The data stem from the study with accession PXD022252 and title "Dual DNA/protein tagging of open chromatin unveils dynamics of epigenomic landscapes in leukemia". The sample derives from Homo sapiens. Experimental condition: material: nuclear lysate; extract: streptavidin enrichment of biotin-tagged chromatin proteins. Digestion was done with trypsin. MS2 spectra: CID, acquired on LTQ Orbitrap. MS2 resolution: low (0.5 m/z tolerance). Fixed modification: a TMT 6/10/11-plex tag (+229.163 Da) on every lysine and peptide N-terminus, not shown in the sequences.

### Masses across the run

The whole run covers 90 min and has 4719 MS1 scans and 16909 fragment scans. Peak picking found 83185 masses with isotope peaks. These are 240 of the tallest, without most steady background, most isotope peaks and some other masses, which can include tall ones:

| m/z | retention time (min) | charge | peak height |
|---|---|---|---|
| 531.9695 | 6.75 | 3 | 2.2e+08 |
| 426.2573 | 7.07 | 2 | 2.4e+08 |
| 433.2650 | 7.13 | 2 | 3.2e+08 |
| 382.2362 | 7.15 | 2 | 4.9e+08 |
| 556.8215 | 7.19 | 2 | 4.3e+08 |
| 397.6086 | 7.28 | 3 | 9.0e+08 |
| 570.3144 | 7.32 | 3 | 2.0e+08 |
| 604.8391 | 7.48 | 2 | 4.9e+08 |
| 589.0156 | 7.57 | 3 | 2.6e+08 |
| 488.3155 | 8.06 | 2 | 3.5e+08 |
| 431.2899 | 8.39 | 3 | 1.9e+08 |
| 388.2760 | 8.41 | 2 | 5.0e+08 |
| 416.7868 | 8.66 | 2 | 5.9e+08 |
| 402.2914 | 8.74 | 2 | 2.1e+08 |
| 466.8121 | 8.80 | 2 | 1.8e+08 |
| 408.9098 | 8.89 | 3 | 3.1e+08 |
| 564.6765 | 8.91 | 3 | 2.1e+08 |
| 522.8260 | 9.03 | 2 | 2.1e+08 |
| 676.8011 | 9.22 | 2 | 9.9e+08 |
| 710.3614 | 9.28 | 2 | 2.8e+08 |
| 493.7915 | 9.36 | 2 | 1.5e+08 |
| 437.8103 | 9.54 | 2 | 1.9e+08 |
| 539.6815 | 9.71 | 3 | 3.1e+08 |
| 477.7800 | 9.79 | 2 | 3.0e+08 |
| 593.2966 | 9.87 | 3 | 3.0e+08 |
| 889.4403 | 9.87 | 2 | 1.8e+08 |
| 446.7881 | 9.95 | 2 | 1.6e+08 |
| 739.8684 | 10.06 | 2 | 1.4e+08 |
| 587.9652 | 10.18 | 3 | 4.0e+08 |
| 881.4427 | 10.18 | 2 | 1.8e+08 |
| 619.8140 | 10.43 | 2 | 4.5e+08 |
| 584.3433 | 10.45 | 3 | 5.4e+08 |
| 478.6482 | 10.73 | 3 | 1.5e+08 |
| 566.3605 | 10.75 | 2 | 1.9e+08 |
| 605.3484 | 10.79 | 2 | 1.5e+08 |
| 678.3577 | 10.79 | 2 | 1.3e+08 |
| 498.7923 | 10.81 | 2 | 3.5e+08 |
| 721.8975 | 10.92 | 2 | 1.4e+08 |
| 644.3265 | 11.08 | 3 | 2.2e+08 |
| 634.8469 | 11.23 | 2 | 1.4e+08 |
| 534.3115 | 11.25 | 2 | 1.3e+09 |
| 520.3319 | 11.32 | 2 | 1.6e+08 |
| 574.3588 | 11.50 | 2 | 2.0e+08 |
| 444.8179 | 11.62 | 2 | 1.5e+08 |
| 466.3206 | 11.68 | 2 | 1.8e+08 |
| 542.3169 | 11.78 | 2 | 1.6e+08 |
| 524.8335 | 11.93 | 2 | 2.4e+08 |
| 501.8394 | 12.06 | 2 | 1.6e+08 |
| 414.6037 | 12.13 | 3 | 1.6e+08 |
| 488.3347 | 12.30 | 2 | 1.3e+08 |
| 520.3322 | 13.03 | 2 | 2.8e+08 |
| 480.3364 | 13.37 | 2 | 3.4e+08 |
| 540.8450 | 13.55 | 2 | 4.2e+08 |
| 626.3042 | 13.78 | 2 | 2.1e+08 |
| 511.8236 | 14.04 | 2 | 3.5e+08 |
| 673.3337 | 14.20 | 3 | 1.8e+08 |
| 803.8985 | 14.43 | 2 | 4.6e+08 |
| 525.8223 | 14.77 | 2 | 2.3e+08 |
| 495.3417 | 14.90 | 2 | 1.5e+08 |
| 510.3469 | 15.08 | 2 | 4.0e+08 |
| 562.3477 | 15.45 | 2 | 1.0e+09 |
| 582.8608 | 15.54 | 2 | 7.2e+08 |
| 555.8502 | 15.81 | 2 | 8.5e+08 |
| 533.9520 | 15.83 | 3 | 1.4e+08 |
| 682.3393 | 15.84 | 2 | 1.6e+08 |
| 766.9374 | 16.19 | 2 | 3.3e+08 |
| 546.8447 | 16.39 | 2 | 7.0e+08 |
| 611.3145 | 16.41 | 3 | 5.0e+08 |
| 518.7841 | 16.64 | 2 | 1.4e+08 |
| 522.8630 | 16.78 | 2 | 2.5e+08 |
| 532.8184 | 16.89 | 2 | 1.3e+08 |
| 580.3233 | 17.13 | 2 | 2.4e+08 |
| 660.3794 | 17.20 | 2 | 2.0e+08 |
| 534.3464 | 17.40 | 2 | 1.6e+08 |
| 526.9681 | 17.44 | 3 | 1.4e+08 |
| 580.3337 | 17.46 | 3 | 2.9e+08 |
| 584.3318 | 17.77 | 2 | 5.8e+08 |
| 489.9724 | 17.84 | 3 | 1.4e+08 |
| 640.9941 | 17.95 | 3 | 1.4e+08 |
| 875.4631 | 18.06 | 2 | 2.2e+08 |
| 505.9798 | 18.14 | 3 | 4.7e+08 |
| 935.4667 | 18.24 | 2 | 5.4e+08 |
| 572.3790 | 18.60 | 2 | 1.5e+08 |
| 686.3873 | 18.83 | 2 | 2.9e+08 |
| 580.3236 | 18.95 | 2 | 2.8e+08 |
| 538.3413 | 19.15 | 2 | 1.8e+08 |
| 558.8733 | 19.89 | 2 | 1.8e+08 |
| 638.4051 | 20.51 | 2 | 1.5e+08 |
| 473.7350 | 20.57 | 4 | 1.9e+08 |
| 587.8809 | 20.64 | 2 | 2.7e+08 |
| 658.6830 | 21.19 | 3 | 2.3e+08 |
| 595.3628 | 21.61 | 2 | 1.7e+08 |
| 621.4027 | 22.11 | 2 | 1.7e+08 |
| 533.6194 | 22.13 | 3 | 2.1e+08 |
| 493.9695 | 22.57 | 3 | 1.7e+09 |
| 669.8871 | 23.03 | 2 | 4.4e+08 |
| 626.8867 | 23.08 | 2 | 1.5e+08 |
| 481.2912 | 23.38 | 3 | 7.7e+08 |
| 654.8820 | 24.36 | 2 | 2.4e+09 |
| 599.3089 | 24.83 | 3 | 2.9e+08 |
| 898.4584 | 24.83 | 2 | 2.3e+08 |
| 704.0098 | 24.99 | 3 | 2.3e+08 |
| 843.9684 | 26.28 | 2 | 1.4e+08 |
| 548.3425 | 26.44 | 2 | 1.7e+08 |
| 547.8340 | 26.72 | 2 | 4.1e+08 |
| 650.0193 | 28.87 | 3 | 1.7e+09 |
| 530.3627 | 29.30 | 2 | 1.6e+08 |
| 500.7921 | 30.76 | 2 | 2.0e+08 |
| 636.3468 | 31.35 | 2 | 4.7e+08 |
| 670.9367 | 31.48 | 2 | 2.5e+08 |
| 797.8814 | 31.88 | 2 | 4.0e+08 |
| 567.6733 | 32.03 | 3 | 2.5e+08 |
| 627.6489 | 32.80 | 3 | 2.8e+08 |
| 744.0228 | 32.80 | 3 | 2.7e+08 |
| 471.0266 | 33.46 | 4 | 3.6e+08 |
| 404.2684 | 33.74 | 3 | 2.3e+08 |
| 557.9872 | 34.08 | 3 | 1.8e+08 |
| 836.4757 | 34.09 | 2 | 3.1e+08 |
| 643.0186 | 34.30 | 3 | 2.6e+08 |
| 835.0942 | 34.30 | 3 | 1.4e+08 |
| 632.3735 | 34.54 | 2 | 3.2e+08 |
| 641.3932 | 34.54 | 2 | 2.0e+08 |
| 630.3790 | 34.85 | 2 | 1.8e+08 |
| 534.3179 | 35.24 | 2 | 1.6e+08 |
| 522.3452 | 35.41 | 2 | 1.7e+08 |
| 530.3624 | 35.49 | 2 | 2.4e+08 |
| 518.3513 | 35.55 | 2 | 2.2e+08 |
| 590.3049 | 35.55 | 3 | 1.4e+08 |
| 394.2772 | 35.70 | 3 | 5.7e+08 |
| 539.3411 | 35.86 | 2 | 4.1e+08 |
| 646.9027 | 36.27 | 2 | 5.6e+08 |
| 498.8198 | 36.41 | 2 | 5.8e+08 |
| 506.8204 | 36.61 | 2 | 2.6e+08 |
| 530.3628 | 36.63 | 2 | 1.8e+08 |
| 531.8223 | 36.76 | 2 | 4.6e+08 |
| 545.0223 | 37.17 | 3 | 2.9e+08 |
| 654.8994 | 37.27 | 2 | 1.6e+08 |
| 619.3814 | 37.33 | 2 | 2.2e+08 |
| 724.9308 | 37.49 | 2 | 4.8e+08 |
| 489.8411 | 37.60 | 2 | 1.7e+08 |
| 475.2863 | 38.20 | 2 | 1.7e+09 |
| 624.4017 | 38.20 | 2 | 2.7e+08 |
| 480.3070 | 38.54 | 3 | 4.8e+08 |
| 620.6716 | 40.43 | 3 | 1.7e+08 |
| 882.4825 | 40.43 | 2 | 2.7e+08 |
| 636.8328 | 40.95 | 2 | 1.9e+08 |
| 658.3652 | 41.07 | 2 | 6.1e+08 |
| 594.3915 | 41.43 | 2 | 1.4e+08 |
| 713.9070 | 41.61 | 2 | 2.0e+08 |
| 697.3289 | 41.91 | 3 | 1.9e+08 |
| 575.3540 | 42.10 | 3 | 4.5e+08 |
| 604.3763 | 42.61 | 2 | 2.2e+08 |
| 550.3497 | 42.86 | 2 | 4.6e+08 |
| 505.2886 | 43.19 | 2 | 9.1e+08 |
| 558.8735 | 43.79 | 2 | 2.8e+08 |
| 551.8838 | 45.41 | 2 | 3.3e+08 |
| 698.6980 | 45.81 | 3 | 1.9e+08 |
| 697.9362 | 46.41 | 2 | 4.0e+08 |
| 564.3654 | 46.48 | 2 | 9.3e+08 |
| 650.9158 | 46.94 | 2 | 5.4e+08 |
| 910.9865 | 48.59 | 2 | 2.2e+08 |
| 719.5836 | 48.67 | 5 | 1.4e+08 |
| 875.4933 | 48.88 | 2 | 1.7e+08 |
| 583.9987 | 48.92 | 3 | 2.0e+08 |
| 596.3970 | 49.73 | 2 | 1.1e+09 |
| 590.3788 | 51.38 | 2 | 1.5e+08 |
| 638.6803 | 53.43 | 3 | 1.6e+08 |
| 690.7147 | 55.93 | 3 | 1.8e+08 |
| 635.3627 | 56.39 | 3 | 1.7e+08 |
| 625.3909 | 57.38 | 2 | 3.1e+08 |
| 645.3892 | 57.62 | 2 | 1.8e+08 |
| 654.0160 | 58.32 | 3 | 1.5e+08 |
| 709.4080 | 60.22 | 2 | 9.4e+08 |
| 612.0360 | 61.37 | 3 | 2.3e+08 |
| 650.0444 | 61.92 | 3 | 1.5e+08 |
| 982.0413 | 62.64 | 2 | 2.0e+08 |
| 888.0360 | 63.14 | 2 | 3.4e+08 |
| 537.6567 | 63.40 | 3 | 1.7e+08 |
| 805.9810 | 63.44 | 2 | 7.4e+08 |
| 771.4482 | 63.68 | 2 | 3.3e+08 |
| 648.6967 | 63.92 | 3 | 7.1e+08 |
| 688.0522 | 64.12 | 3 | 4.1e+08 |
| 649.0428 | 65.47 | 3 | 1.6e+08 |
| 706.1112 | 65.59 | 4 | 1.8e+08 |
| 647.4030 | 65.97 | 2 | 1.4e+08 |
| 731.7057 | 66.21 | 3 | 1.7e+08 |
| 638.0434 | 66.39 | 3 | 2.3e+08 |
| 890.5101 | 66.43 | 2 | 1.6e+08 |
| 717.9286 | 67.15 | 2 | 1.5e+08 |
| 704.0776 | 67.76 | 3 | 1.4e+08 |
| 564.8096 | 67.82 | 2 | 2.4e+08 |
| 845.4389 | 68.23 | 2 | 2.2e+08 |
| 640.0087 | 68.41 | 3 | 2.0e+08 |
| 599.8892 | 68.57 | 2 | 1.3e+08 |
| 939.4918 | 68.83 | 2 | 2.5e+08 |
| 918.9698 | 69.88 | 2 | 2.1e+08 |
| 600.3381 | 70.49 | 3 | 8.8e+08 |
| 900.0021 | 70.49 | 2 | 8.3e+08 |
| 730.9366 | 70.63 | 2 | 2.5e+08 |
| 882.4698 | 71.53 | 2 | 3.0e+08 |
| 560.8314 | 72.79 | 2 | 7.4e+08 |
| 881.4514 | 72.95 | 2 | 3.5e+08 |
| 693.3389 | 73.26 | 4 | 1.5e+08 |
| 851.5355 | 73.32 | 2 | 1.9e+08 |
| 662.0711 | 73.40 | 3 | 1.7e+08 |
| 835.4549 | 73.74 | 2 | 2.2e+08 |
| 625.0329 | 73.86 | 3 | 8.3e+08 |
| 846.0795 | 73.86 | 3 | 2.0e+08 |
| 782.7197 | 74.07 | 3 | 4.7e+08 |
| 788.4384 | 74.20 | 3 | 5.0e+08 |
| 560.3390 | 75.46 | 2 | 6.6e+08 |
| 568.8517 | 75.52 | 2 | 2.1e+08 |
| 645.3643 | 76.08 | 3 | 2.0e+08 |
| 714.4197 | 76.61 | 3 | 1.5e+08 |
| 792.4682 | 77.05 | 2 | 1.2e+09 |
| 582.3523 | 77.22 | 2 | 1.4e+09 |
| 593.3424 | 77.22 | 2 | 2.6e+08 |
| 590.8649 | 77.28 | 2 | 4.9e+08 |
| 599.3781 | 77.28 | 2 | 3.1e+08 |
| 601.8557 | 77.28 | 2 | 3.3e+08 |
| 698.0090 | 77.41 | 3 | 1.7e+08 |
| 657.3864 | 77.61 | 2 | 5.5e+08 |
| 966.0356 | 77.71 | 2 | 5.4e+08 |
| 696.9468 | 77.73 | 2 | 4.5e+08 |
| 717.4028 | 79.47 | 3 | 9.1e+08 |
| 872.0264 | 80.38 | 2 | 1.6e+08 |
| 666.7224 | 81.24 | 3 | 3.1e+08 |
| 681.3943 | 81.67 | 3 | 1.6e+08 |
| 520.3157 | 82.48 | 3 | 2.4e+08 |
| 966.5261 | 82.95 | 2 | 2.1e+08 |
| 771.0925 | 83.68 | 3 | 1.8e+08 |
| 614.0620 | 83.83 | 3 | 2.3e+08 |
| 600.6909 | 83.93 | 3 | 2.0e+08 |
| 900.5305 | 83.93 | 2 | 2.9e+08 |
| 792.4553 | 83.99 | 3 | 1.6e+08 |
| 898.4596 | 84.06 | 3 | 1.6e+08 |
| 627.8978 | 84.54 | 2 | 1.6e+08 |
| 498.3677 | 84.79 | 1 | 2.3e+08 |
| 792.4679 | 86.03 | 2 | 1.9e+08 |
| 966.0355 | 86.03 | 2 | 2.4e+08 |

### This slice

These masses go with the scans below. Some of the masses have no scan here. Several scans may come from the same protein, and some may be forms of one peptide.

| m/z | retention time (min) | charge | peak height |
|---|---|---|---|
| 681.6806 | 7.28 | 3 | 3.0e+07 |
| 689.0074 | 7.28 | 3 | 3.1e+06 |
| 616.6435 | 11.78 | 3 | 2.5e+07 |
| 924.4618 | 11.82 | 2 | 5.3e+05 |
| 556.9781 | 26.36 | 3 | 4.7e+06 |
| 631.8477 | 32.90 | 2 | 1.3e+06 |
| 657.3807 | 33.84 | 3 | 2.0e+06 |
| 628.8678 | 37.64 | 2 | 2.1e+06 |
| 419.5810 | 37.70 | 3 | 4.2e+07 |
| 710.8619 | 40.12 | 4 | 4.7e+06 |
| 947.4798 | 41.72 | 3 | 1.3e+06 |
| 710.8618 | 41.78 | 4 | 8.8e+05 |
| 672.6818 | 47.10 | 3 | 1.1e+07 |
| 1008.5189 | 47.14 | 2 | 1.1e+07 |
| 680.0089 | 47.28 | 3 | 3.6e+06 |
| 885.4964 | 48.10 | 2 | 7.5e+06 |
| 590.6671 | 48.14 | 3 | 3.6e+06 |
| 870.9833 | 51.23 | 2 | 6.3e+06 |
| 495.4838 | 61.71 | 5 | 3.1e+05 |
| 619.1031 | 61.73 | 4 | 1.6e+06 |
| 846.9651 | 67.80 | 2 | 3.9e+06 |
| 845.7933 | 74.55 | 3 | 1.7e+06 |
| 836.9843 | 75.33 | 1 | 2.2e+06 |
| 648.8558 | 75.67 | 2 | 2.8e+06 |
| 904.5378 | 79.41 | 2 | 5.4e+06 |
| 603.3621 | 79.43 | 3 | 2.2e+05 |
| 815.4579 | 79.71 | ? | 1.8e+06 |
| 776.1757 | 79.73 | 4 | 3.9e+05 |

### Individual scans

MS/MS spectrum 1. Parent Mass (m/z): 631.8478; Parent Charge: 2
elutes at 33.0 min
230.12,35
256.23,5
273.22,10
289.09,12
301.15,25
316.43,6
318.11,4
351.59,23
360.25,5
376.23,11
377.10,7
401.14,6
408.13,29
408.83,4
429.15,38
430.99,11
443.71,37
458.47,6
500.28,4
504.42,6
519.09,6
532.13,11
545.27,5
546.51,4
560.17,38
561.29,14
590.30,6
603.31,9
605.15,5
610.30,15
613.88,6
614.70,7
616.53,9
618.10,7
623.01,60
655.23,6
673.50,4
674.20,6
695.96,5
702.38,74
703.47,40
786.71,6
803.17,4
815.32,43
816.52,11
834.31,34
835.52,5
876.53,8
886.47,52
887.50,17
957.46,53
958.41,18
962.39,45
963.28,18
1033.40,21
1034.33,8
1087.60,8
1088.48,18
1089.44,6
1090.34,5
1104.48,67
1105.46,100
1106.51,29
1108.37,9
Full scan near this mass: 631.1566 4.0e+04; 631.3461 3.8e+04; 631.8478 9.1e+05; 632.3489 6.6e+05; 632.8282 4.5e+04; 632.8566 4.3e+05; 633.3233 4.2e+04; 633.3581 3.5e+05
Proposed sequence: AQMAALAAMR, secure, 99%
Peak identities: a1 273.22 | y2-NH3 289.09 | b1 301.15 | y3 377.10 | a2 401.14 | b2 429.15 | a3 532.13 | b3 560.17 | a4 603.31 | precursor-H2O++ 623.01 | b5 702.38 | b5 isotope 703.47 | b6 815.32 | y8 834.31 | b7 886.47 | b7 isotope 887.50 | b8 957.46 | b8 isotope 958.41 | y9 962.39 | y9 isotope 963.28 | b9 1088.48 | b9 isotope 1089.44

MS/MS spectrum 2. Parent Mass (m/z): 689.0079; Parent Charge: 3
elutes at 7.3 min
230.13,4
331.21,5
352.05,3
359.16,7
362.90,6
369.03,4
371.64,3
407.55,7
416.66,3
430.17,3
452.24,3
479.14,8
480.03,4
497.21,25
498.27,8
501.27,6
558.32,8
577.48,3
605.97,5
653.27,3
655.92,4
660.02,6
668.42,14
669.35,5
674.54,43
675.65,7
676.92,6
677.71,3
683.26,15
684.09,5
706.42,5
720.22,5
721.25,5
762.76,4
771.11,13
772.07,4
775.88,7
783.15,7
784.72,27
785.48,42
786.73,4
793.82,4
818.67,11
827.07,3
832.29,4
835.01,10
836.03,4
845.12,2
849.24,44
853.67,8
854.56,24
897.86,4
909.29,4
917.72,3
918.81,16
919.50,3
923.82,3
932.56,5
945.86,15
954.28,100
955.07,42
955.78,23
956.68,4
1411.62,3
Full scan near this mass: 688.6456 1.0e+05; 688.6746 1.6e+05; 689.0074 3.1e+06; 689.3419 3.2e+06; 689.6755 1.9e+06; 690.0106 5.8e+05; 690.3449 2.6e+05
Proposed sequence: unassigned

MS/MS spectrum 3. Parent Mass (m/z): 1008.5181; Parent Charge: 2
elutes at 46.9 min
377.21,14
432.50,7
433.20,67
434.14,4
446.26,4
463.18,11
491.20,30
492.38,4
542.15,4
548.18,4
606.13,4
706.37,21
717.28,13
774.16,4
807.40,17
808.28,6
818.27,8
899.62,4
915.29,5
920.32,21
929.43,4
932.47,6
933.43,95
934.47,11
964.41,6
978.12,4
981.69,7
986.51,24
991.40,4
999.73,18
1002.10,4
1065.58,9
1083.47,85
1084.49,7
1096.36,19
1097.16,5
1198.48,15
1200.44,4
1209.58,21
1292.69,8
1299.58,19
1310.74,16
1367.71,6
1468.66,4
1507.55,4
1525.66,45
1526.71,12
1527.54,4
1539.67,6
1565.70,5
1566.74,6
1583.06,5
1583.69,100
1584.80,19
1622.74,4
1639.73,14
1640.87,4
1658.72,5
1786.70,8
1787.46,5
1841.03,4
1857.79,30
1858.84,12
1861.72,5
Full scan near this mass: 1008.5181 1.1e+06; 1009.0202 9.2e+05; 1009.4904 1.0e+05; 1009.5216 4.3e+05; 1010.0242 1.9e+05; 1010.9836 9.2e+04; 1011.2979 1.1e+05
Proposed sequence: FNPETDYLTGTDGK, secure, 99%
Peak identities: b1 377.21 | y2 433.20 | y2 isotope 434.14 | a2 463.18 | b2 491.20 | b2 isotope 492.38 | y8++ 542.15 | y3 548.18 | y5 706.37 | b4 717.28 | y6 807.40 | y6 isotope 808.28 | b5 818.27 | b6-H2O 915.29 | y7 920.32 | b6 933.43 | b6 isotope 934.47 | precursor-H2O++ 999.73 | y8-H2O 1065.58 | y8 1083.47 | y8 isotope 1084.49 | b7 1096.36 | b7 isotope 1097.16 | y9 1198.48 | b8 1209.58 | b9-H2O 1292.69 | y10 1299.58 | b9 1310.74 | b10 1367.71 | b11 1468.66 | y12 1525.66 | y12 isotope 1526.71 | b12-H2O 1565.70 | b12-NH3 1566.74 | b12 1583.69 | b12 isotope 1584.80 | y13 1639.73 | y13 isotope 1640.87

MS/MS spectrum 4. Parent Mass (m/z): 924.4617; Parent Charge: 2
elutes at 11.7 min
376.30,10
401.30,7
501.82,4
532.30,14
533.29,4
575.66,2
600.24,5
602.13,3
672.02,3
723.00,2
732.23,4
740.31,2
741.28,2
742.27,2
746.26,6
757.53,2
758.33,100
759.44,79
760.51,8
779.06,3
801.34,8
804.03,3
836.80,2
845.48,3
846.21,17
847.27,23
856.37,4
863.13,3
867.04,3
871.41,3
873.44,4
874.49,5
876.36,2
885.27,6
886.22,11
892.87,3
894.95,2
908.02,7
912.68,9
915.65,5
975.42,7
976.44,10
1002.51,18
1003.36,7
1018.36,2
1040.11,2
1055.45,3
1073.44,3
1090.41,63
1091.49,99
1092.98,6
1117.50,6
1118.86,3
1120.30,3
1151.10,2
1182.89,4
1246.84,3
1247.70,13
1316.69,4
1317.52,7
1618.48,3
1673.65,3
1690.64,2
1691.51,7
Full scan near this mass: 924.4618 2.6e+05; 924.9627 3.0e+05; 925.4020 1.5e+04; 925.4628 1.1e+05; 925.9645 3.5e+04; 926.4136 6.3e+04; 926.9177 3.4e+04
Proposed sequence: GWEEDEDPERK, secure, 99%
Peak identities: y1 376.30 | y6++ 501.82 | y2 532.30 | y2 isotope 533.29 | b3 602.13 | y4-H2O 740.31 | y4 758.33 | b5 846.21 | y5-NH3 856.37 | y5 873.44 | b6 975.42 | y6 1002.51 | y6 isotope 1003.36 | b7 1090.41 | y7 1117.50

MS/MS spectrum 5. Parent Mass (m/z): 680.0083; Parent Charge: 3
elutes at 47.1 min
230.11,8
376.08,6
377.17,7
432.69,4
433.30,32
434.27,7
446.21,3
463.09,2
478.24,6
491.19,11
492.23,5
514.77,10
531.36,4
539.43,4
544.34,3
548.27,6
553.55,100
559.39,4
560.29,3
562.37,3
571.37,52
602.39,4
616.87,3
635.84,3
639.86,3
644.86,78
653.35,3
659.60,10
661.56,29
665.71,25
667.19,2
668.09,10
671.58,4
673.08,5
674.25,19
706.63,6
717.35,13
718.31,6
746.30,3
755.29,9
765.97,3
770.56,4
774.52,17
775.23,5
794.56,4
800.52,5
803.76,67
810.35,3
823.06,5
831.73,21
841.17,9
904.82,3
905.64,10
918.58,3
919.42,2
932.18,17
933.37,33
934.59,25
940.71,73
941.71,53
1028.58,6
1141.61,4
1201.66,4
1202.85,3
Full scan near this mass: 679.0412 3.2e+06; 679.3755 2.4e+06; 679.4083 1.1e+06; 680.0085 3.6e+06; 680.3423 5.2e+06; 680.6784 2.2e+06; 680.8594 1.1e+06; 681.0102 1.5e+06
Proposed sequence: no confident match

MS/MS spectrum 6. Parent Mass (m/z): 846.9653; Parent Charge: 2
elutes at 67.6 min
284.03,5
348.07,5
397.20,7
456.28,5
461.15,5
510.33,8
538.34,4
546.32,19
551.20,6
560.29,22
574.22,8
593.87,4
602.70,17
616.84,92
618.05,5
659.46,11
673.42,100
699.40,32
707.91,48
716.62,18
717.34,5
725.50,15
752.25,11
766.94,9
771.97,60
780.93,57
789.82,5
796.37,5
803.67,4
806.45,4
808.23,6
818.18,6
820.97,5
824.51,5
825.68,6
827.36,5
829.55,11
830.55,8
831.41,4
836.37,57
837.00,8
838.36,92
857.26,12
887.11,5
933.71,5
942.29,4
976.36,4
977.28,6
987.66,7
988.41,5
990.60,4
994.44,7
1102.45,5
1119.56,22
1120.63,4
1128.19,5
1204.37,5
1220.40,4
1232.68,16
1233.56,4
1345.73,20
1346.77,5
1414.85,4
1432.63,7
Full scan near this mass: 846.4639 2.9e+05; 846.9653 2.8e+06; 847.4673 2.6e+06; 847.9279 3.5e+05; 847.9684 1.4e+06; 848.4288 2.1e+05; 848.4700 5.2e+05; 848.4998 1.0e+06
Proposed sequence: LLQDHPWLLSQN, secure, 99%
Peak identities: y3 348.07 | b2 456.28 | y4 461.15 | y9-H2O++ 546.32 | b7++ 560.29 | y5 574.22 | b8++ 616.84 | b9++ 673.42 | b4 699.40 | b10-H2O++ 707.91 | b11++ 780.93 | b5 836.37 | y7 857.26 | y8-H2O 976.36 | y8 994.44 | b7-NH3 1102.45 | b7 1119.56 | b7 isotope 1120.63 | b8 1232.68 | b8 isotope 1233.56 | b9 1345.73 | b9 isotope 1346.77 | b10-H2O 1414.85 | b10 1432.63

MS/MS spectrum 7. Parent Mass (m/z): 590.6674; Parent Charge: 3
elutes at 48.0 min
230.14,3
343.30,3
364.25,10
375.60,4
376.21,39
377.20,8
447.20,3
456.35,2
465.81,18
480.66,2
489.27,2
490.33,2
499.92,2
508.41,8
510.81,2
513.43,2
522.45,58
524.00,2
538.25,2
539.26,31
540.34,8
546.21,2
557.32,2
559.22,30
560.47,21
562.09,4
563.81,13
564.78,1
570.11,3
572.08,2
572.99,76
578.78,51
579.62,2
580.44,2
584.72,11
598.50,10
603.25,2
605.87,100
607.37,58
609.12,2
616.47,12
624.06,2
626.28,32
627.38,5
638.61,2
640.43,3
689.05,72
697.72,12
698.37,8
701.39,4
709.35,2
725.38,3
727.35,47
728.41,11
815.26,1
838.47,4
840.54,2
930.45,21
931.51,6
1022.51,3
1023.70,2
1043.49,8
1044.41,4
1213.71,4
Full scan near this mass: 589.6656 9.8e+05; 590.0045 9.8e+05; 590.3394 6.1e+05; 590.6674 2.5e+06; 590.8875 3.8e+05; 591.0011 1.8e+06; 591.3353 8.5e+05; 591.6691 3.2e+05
Proposed sequence: MLVQNDITSYK, secure, 99%
Peak identities: y4++ 364.25 | y1 376.21 | y1 isotope 377.20 | b6++ 465.81 | b7++ 522.45 | y2 539.26 | y2 isotope 540.34 | b8-H2O++ 563.81 | b8++ 572.99 | precursor-H2O+++ 584.72 | b9-H2O++ 607.37 | b9++ 616.47 | y3 626.28 | y3 isotope 627.38 | b10-H2O++ 689.05 | b10++ 697.72 | b4 701.39 | y4-H2O 709.35 | y4 727.35 | y4 isotope 728.41 | b6 930.45 | b6 isotope 931.51 | b7 1043.49 | b7 isotope 1044.41

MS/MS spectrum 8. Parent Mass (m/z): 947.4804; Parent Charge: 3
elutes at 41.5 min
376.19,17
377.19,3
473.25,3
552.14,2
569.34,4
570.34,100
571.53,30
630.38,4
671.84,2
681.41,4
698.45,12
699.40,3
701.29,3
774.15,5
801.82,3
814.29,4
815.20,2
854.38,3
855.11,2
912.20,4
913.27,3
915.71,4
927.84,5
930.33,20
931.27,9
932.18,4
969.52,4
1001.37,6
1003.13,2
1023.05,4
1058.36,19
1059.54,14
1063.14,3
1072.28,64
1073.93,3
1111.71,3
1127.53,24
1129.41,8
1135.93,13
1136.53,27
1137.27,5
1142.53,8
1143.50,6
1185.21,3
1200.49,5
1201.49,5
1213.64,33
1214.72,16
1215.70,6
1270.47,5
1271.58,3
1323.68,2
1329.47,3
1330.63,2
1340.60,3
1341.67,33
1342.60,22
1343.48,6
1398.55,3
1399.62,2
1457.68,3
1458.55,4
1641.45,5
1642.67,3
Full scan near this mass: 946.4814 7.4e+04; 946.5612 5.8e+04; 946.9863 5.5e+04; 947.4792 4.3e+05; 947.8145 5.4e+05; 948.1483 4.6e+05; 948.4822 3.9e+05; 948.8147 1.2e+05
Proposed sequence: AAAEELQEAAGAGDGATEN[Deamidated]GVQPPK, probable, 90%
Peak identities: y1 376.19 | y1 isotope 377.19 | y2 473.25 | y3 570.34 | y3 isotope 571.53 | y4-NH3 681.41 | y4 698.45 | y4 isotope 699.40 | b5 701.29 | y6 854.38 | y7 969.52 | b21++ 1072.28 | b22++ 1135.93 | b9 1142.53 | b9 isotope 1143.50 | b10 1213.64 | b10 isotope 1214.72 | b12-H2O 1323.68 | b12 1341.67 | b12 isotope 1342.60 | b13 1398.55 | b13 isotope 1399.62

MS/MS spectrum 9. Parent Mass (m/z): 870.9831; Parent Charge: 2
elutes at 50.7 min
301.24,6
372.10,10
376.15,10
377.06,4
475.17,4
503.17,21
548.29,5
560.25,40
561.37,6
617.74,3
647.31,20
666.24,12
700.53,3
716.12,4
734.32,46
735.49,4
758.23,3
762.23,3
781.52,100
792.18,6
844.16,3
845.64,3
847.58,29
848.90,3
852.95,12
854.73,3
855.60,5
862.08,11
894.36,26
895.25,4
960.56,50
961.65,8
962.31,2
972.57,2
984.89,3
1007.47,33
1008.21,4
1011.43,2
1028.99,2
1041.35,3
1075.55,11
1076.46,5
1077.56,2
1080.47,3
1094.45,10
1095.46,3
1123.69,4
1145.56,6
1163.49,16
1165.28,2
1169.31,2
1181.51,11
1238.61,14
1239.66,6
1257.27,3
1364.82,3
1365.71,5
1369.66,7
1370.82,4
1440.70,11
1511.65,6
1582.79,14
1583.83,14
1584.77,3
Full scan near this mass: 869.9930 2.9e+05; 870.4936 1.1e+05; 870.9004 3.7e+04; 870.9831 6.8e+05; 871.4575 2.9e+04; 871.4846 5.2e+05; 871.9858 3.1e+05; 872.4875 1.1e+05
Proposed sequence: AAMYDIISSPSK, secure, 99%
Peak identities: b1 301.24 | b2 372.10 | y1 376.15 | a3 475.17 | b3 503.17 | y3 560.25 | y3 isotope 561.37 | y4 647.31 | b4 666.24 | y5 734.32 | y5 isotope 735.49 | b5 781.52 | y6 847.58 | precursor-H2O++ 862.08 | b6 894.36 | b6 isotope 895.25 | y7 960.56 | y7 isotope 961.65 | b7 1007.47 | y8 1075.55 | b8 1094.45 | b8 isotope 1095.46 | b9-H2O 1163.49 | b9 1181.51 | y9 1238.61 | y9 isotope 1239.66 | b11 1365.71 | y10 1369.66 | y10 isotope 1370.82 | y11 1440.70

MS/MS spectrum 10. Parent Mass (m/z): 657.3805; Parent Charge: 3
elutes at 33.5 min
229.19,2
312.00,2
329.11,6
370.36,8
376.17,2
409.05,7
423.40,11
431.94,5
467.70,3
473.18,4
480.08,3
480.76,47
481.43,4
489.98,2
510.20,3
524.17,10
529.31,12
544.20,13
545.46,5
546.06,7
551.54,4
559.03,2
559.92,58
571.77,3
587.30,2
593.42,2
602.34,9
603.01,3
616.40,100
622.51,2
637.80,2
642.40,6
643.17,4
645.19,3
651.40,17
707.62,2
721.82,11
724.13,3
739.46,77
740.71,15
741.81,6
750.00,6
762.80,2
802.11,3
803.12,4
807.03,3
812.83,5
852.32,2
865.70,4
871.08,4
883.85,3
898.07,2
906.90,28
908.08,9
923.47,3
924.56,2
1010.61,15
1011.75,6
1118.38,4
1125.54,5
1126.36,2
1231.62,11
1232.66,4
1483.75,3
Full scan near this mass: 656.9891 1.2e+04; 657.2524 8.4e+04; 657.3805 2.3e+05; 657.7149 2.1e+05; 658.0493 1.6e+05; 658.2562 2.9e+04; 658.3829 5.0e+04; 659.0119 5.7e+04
Proposed sequence: KEEDSAIPITVPGR, secure, 99%
Peak identities: y3 329.11 | y7++ 370.36 | b3++ 423.40 | b4++ 480.76 | b5++ 524.17 | y5 529.31 | b6++ 559.92 | b7++ 616.40 | y6 642.40 | precursor-H2O+++ 651.40 | b9++ 721.82 | y7 739.46 | y9 923.47 | y9 isotope 924.56 | y10 1010.61 | y10 isotope 1011.75 | y11 1125.54 | y11 isotope 1126.36 | b7 1231.62 | b7 isotope 1232.66

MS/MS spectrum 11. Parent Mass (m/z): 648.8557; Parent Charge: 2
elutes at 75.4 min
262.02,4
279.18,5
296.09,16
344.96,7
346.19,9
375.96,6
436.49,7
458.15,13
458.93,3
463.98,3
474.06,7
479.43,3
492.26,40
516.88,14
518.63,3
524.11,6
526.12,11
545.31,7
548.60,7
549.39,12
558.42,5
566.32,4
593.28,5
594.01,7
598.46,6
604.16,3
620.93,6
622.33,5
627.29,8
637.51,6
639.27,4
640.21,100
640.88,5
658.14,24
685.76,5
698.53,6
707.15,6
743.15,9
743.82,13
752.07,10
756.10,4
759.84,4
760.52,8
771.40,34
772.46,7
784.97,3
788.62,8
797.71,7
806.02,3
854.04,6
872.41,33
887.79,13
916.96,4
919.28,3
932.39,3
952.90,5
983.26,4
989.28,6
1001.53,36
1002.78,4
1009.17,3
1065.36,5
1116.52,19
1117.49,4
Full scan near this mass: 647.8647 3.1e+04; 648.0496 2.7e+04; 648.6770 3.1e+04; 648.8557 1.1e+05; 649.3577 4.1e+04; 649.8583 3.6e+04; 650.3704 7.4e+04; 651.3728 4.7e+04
Proposed sequence: MIAILTENY, secure, 99%
Peak identities: y2 296.09 | y4 526.12 | b3 545.31 | y5 639.27 | b5 771.40 | b5 isotope 772.46 | b6 872.41 | b7 1001.53

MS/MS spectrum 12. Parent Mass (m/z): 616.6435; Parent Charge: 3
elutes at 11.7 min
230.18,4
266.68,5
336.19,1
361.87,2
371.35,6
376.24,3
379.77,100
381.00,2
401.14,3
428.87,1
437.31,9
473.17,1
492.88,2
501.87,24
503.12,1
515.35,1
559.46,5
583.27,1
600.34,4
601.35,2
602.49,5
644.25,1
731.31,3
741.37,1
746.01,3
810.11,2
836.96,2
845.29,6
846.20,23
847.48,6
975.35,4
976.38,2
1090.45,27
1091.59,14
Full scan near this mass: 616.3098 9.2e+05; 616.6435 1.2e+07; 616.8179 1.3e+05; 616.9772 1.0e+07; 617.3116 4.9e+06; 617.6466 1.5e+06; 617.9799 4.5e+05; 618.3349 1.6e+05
Same neutral mass as scan 4, in a different charge state and at about the same time. The peaks in common include that scan's b5, b6, b7, y1 and y6++.
Proposed sequence: GWEEDEDPERK, secure, 99%
Peak identities: y2++ 266.68 | y1 376.24 | y4++ 379.77 | y5++ 437.31 | y6-H2O++ 492.88 | y6++ 501.87 | y7++ 559.46 | b4 731.31 | b5 846.20 | b6 975.35 | b6 isotope 976.38 | b7 1090.45 | b7 isotope 1091.59

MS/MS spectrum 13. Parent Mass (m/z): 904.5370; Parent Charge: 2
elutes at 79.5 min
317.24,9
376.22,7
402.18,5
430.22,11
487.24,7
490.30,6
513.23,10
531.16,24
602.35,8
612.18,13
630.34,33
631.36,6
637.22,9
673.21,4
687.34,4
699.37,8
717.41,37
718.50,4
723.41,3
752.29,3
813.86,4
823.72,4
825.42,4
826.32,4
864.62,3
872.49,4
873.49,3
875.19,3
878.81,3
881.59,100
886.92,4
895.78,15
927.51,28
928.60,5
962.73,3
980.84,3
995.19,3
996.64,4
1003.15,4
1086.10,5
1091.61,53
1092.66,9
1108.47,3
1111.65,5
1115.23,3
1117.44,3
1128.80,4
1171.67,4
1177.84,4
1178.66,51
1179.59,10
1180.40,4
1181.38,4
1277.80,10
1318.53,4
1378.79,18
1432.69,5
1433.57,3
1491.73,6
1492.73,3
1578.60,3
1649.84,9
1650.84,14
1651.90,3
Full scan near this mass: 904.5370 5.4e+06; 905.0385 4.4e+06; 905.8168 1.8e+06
Proposed sequence: SITVSPIPFFNK, secure, 99%
Peak identities: b1 317.24 | y1 376.22 | a2 402.18 | b2 430.22 | y2 490.30 | b3-H2O 513.23 | b3 531.16 | a4 602.35 | b4 630.34 | b4 isotope 631.36 | y3 637.22 | b5-H2O 699.37 | b5 717.41 | b5 isotope 718.50 | y5 881.59 | precursor-H2O++ 895.78 | b7 927.51 | b7 isotope 928.60 | a8 996.64 | y7 1091.61 | y7 isotope 1092.66 | b9 1171.67 | y8 1178.66 | y8 isotope 1179.59 | y9 1277.80 | y10 1378.79 | b11 1432.69 | b11 isotope 1433.57

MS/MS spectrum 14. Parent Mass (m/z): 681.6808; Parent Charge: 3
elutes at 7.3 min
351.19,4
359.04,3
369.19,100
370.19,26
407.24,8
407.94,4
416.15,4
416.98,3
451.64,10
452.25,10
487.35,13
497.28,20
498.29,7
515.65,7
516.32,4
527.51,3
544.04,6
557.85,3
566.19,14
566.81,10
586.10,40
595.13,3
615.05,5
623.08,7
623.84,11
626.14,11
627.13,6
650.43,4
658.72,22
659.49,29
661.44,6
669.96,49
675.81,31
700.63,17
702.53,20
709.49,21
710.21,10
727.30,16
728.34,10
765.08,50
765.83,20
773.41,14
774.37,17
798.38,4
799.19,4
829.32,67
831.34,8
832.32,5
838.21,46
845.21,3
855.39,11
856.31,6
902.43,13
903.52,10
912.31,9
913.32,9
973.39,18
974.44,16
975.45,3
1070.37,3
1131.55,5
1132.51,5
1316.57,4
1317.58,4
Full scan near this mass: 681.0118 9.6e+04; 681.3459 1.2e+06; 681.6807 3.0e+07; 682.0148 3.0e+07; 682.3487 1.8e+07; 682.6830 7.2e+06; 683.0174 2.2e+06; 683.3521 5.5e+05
Proposed sequence: EAAGTTAAAGTGGATEQPPR, secure, 99%
Peak identities: y3-H2O 351.19 | b1 359.04 | y3 369.19 | y3 isotope 370.19 | b9++ 487.35 | y4 497.28 | b10++ 515.65 | b11++ 566.19 | b12-H2O++ 586.10 | y5 626.14 | b14++ 658.72 | precursor-H2O+++ 675.81 | b15++ 709.49 | y6-NH3 710.21 | y6 727.30 | b16-H2O++ 765.08 | b16++ 774.37 | y7 798.38 | b17-H2O++ 829.32 | b7 831.34 | b7 isotope 832.32 | b17++ 838.21 | y8 855.39 | y8 isotope 856.31 | b8 902.43 | y9 912.31 | b9 973.39 | y11 1070.37 | b11 1131.55 | b14 1316.57

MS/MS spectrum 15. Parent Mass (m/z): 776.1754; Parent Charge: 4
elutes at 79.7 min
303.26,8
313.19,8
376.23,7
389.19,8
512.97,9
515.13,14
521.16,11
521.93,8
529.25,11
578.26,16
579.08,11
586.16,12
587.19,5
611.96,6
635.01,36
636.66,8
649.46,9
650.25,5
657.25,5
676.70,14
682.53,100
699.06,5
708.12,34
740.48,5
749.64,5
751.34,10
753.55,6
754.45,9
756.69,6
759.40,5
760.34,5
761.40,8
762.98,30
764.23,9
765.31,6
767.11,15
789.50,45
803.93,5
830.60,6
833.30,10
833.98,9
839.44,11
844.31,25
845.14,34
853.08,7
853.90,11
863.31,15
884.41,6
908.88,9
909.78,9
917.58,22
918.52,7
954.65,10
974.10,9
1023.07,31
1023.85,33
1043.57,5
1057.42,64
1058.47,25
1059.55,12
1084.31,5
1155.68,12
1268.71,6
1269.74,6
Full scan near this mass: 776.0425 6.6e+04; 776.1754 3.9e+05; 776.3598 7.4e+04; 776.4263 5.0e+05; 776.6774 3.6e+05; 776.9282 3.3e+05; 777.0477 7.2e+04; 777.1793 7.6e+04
Proposed sequence: LLEELGTGLIQQYKPDSTAAPDQR, secure, 99%
Peak identities: y4 515.13 | y10++ 529.25 | b9++ 578.26 | y5 586.16 | y5 isotope 587.19 | b10++ 635.01 | y6 657.25 | y11++ 708.12 | b12++ 762.98 | y12++ 789.50 | b13++ or y13-H2O++ 844.31 | y13++ 853.90 | b6 884.41 | y14-NH3++ or y14-H2O++ 908.88 | y14++ 917.58 | y15++ 974.10 | b14++ 1023.07 | y10 1057.42 | y10 isotope 1058.47 | b9 1155.68 | b10 1268.71 | b10 isotope 1269.74

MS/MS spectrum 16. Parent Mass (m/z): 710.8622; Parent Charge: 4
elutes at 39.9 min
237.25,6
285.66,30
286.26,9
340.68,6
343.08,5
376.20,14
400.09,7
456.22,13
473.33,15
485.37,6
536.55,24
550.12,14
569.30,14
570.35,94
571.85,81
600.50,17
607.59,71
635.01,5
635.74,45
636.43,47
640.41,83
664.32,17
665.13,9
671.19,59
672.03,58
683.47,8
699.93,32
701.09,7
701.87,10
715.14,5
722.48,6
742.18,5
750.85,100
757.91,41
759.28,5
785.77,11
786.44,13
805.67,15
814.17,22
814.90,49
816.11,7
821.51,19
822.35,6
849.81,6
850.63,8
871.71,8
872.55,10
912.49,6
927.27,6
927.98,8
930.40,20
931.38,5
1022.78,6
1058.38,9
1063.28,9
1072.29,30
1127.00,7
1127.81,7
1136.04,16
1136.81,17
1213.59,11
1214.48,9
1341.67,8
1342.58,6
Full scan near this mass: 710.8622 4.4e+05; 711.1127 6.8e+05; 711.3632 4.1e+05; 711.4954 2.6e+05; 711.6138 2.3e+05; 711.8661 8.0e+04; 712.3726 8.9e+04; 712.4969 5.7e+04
Same neutral mass as scan 8, in a different charge state, but 2 min earlier. Recurring here: scan 8's b10, b12, b21++, b22++, y1, y2 and y3.
Proposed sequence: AAAEELQEAAGAGDGATEN[Deamidated]GVQPPK, favoured, 75%; alternatively anything else, outside chance, 25%
Peak identities: y2++ 237.25 | y3++ 285.66 | y1 376.20 | y2-NH3 456.22 | y2 473.33 | y7++ 485.37 | y8++ 550.12 | y3 570.35 | y9++ 600.50 | y10++ or b11++ 635.74 | y11++ 664.32 | b12++ 671.19 | b13++ 699.93 | y13++ 750.85 | y14++ or b15++ 785.77 | y15++ 814.90 | b16++ 821.51 | y16++ 849.81 | b17++ 871.71 | b21++ 1072.29 | b22++ 1136.04 | b10 1213.59 | b10 isotope 1214.48 | b12 1341.67 | b12 isotope 1342.58

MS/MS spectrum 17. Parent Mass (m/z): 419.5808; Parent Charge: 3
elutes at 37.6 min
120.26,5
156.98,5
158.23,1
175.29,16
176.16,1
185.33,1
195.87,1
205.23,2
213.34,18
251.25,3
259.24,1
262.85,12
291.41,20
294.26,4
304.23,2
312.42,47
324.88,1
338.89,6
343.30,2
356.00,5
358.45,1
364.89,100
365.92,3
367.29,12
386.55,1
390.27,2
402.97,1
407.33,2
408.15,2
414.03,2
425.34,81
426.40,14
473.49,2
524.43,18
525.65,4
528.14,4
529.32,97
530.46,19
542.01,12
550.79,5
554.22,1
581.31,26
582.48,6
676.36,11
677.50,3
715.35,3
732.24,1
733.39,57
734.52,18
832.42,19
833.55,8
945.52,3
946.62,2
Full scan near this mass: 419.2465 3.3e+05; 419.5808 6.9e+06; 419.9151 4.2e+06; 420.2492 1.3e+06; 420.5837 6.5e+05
Proposed sequence: LADFGVLHR, secure, 99%
Peak identities: imm F 120.26 | y1 175.29 | y3++ 213.34 | y4++ 262.85 | y5++ 291.41 | y2-H2O 294.26 | y2 312.42 | b4++ 338.89 | y6++ 364.89 | b5++ 367.29 | y3 425.34 | y3 isotope 426.40 | y4 524.43 | b3 529.32 | b3 isotope 530.46 | b8++ 542.01 | y5 581.31 | y5 isotope 582.48 | b4 676.36 | b4 isotope 677.50 | b5-H2O 715.35 | b5 733.39 | b5 isotope 734.52 | b6 832.42 | b6 isotope 833.55 | b7 945.52 | b7 isotope 946.62

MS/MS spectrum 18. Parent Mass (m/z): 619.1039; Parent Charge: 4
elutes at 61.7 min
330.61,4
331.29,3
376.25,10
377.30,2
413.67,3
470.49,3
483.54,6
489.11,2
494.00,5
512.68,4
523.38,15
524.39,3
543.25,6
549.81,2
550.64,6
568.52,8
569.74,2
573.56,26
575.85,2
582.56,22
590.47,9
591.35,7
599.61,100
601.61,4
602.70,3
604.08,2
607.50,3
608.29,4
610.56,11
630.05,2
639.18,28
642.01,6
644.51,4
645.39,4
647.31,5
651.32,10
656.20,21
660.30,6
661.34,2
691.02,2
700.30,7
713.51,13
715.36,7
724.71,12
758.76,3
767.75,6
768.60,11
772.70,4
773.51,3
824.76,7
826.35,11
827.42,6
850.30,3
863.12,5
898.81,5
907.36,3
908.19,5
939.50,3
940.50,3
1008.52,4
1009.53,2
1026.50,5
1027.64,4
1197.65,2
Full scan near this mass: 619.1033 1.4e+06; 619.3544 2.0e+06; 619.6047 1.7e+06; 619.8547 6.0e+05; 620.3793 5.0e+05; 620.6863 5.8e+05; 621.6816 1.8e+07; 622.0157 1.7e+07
Proposed sequence: TPN[Deamidated]GLILSHLPNGPTAHFK, probable, 95%
Peak identities: b1 331.29 | y1 376.25 | y1 isotope 377.30 | y2 523.38 | y2 isotope 524.39 | b3 543.25 | b9-H2O++ 573.56 | b9++ 582.56 | y9-H2O++ 590.47 | y9++ 599.61 | b10++ 639.18 | b17+++ 651.32 | y10++ 656.20 | y3 660.30 | y3 isotope 661.34 | b5 713.51 | y11++ 724.71 | b6 826.35 | b6 isotope 827.42 | b7 939.50 | b8-H2O 1008.52 | b8 1026.50 | b8 isotope 1027.64 | y9 1197.65

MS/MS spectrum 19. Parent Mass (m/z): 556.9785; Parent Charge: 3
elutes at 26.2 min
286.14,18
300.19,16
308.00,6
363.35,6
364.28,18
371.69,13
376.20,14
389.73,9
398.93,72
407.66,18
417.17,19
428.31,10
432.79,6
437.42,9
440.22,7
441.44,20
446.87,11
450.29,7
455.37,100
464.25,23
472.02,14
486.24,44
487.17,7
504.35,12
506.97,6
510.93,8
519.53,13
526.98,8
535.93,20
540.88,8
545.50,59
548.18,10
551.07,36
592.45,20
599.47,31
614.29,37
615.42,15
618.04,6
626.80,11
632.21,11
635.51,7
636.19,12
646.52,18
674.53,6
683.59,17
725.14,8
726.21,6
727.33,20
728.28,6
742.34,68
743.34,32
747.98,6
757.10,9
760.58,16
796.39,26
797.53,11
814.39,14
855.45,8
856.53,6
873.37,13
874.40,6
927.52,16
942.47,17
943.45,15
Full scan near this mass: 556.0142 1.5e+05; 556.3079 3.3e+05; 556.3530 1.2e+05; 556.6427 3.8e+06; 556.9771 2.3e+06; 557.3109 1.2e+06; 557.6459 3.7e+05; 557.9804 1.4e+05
Proposed sequence: unassigned

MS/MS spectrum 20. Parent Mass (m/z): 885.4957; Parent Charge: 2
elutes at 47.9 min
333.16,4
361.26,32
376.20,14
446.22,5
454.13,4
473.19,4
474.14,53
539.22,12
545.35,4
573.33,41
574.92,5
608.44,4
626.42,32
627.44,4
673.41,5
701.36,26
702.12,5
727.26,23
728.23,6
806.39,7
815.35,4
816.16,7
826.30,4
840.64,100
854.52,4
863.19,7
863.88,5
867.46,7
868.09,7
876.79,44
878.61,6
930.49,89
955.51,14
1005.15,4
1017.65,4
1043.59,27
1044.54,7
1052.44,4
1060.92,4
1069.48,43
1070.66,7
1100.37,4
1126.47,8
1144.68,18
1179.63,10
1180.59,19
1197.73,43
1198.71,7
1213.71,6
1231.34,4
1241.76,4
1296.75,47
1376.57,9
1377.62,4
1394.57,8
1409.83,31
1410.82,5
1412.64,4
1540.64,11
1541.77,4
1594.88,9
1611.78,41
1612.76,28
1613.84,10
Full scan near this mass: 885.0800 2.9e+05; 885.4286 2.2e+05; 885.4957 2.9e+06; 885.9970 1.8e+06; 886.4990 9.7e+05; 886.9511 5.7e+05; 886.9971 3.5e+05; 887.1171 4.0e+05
The same neutral mass as scan 7, at another charge and at about the same time. The peaks in common include scan 7's b4, b6, b7, y1, y2, y3 and y4.
Proposed sequence: MLVQNDITSYK, secure, 99%
Peak identities: a1 333.16 | b1 361.26 | y1 376.20 | a2 446.22 | b2 474.14 | y2 539.22 | a3 545.35 | b3 573.33 | y3-H2O 608.44 | y3 626.42 | y3 isotope 627.44 | a4 673.41 | b4 701.36 | y4 727.26 | y4 isotope 728.23 | b5 815.35 | y5 840.64 | precursor-H2O++ 876.79 | b6 930.49 | y6 955.51 | b7 1043.59 | b7 isotope 1044.54 | y7-NH3 1052.44 | y7 1069.48 | y7 isotope 1070.66 | b8-H2O 1126.47 | b8 1144.68 | y8-H2O 1179.63 | y8-NH3 1180.59 | y8 1197.73 | y8 isotope 1198.71 | b9-H2O 1213.71 | y9 1296.75 | b10-H2O 1376.57 | b10 1394.57 | y10 1409.83 | y10 isotope 1410.82

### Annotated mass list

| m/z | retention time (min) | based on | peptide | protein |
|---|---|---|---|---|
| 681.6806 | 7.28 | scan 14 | EAAGTTAAAGTGGATEQPPR | SART1 |
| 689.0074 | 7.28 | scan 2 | unknown | - |
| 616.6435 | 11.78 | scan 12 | GWEEDEDPERK | SART1 |
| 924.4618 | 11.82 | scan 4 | GWEEDEDPERK | SART1 |
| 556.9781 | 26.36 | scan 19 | unknown | - |
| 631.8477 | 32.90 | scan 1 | AQMAALAAMR | ARID3A |
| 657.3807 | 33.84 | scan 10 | KEEDSAIPITVPGR | ARID3A |
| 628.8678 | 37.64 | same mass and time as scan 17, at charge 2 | LADFGVLHR | TARS1 |
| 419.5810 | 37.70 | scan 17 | LADFGVLHR | TARS1 |
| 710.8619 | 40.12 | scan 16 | AAAEELQEAAGAGDGATEN[Deamidated]GVQPPK (uncertain) | RPF1, if the peptide is right |
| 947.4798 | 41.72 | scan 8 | AAAEELQEAAGAGDGATEN[Deamidated]GVQPPK | RPF1 |
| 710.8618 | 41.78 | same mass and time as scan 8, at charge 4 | AAAEELQEAAGAGDGATEN[Deamidated]GVQPPK | RPF1 |
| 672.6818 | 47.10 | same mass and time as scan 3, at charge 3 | FNPETDYLTGTDGK | ACO2 |
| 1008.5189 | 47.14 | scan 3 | FNPETDYLTGTDGK | ACO2 |
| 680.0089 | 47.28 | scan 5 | unknown | - |
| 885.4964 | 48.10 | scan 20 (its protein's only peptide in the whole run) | MLVQNDITSYK | ACSM3 (rests on one peptide) |
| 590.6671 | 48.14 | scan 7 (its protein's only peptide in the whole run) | MLVQNDITSYK | ACSM3 (rests on one peptide) |
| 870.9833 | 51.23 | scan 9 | AAMYDIISSPSK | NIPBL |
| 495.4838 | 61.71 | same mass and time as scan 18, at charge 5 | TPN[Deamidated]GLILSHLPNGPTAHFK | RPF1 |
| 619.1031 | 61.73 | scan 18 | TPN[Deamidated]GLILSHLPNGPTAHFK | RPF1 |
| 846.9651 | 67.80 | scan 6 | LLQDHPWLLSQN | ACLY |
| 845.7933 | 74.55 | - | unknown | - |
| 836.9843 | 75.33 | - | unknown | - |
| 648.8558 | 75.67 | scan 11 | MIAILTENY | TARS1 |
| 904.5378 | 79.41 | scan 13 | SITVSPIPFFNK | DNAJC6 |
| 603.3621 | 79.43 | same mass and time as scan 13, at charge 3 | SITVSPIPFFNK | DNAJC6 |
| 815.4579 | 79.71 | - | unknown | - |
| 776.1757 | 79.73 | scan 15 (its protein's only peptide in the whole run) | LLEELGTGLIQQYKPDSTAAPDQR | HEATR6 (rests on one peptide) |

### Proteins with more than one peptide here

- Scans 1 and 10: 2 peptides of AT-rich interactive domain-containing protein 3A (ARID3A, Q99856). These scans cover residues 57-66 and 399-412 of its 593 residues.
- Scans 4, 12 and 14: 2 peptides of U4/U6.U5 tri-snRNP-associated protein 1 (SART1, O43290). These scans cover residues 12-31 and 538-548 of its 800 residues.
- Scans 8 and 18: 2 peptides of Ribosome production factor 1 (RPF1, Q9H9Y2). These scans cover residues 20-44 and 204-222 of its 349 residues. Scan 16 may belong here too.
- Scans 11 and 17: 2 peptides of Threonine--tRNA ligase 1, cytoplasmic (TARS1, P26639). These scans cover residues 434-442 and 600-608 of its 723 residues.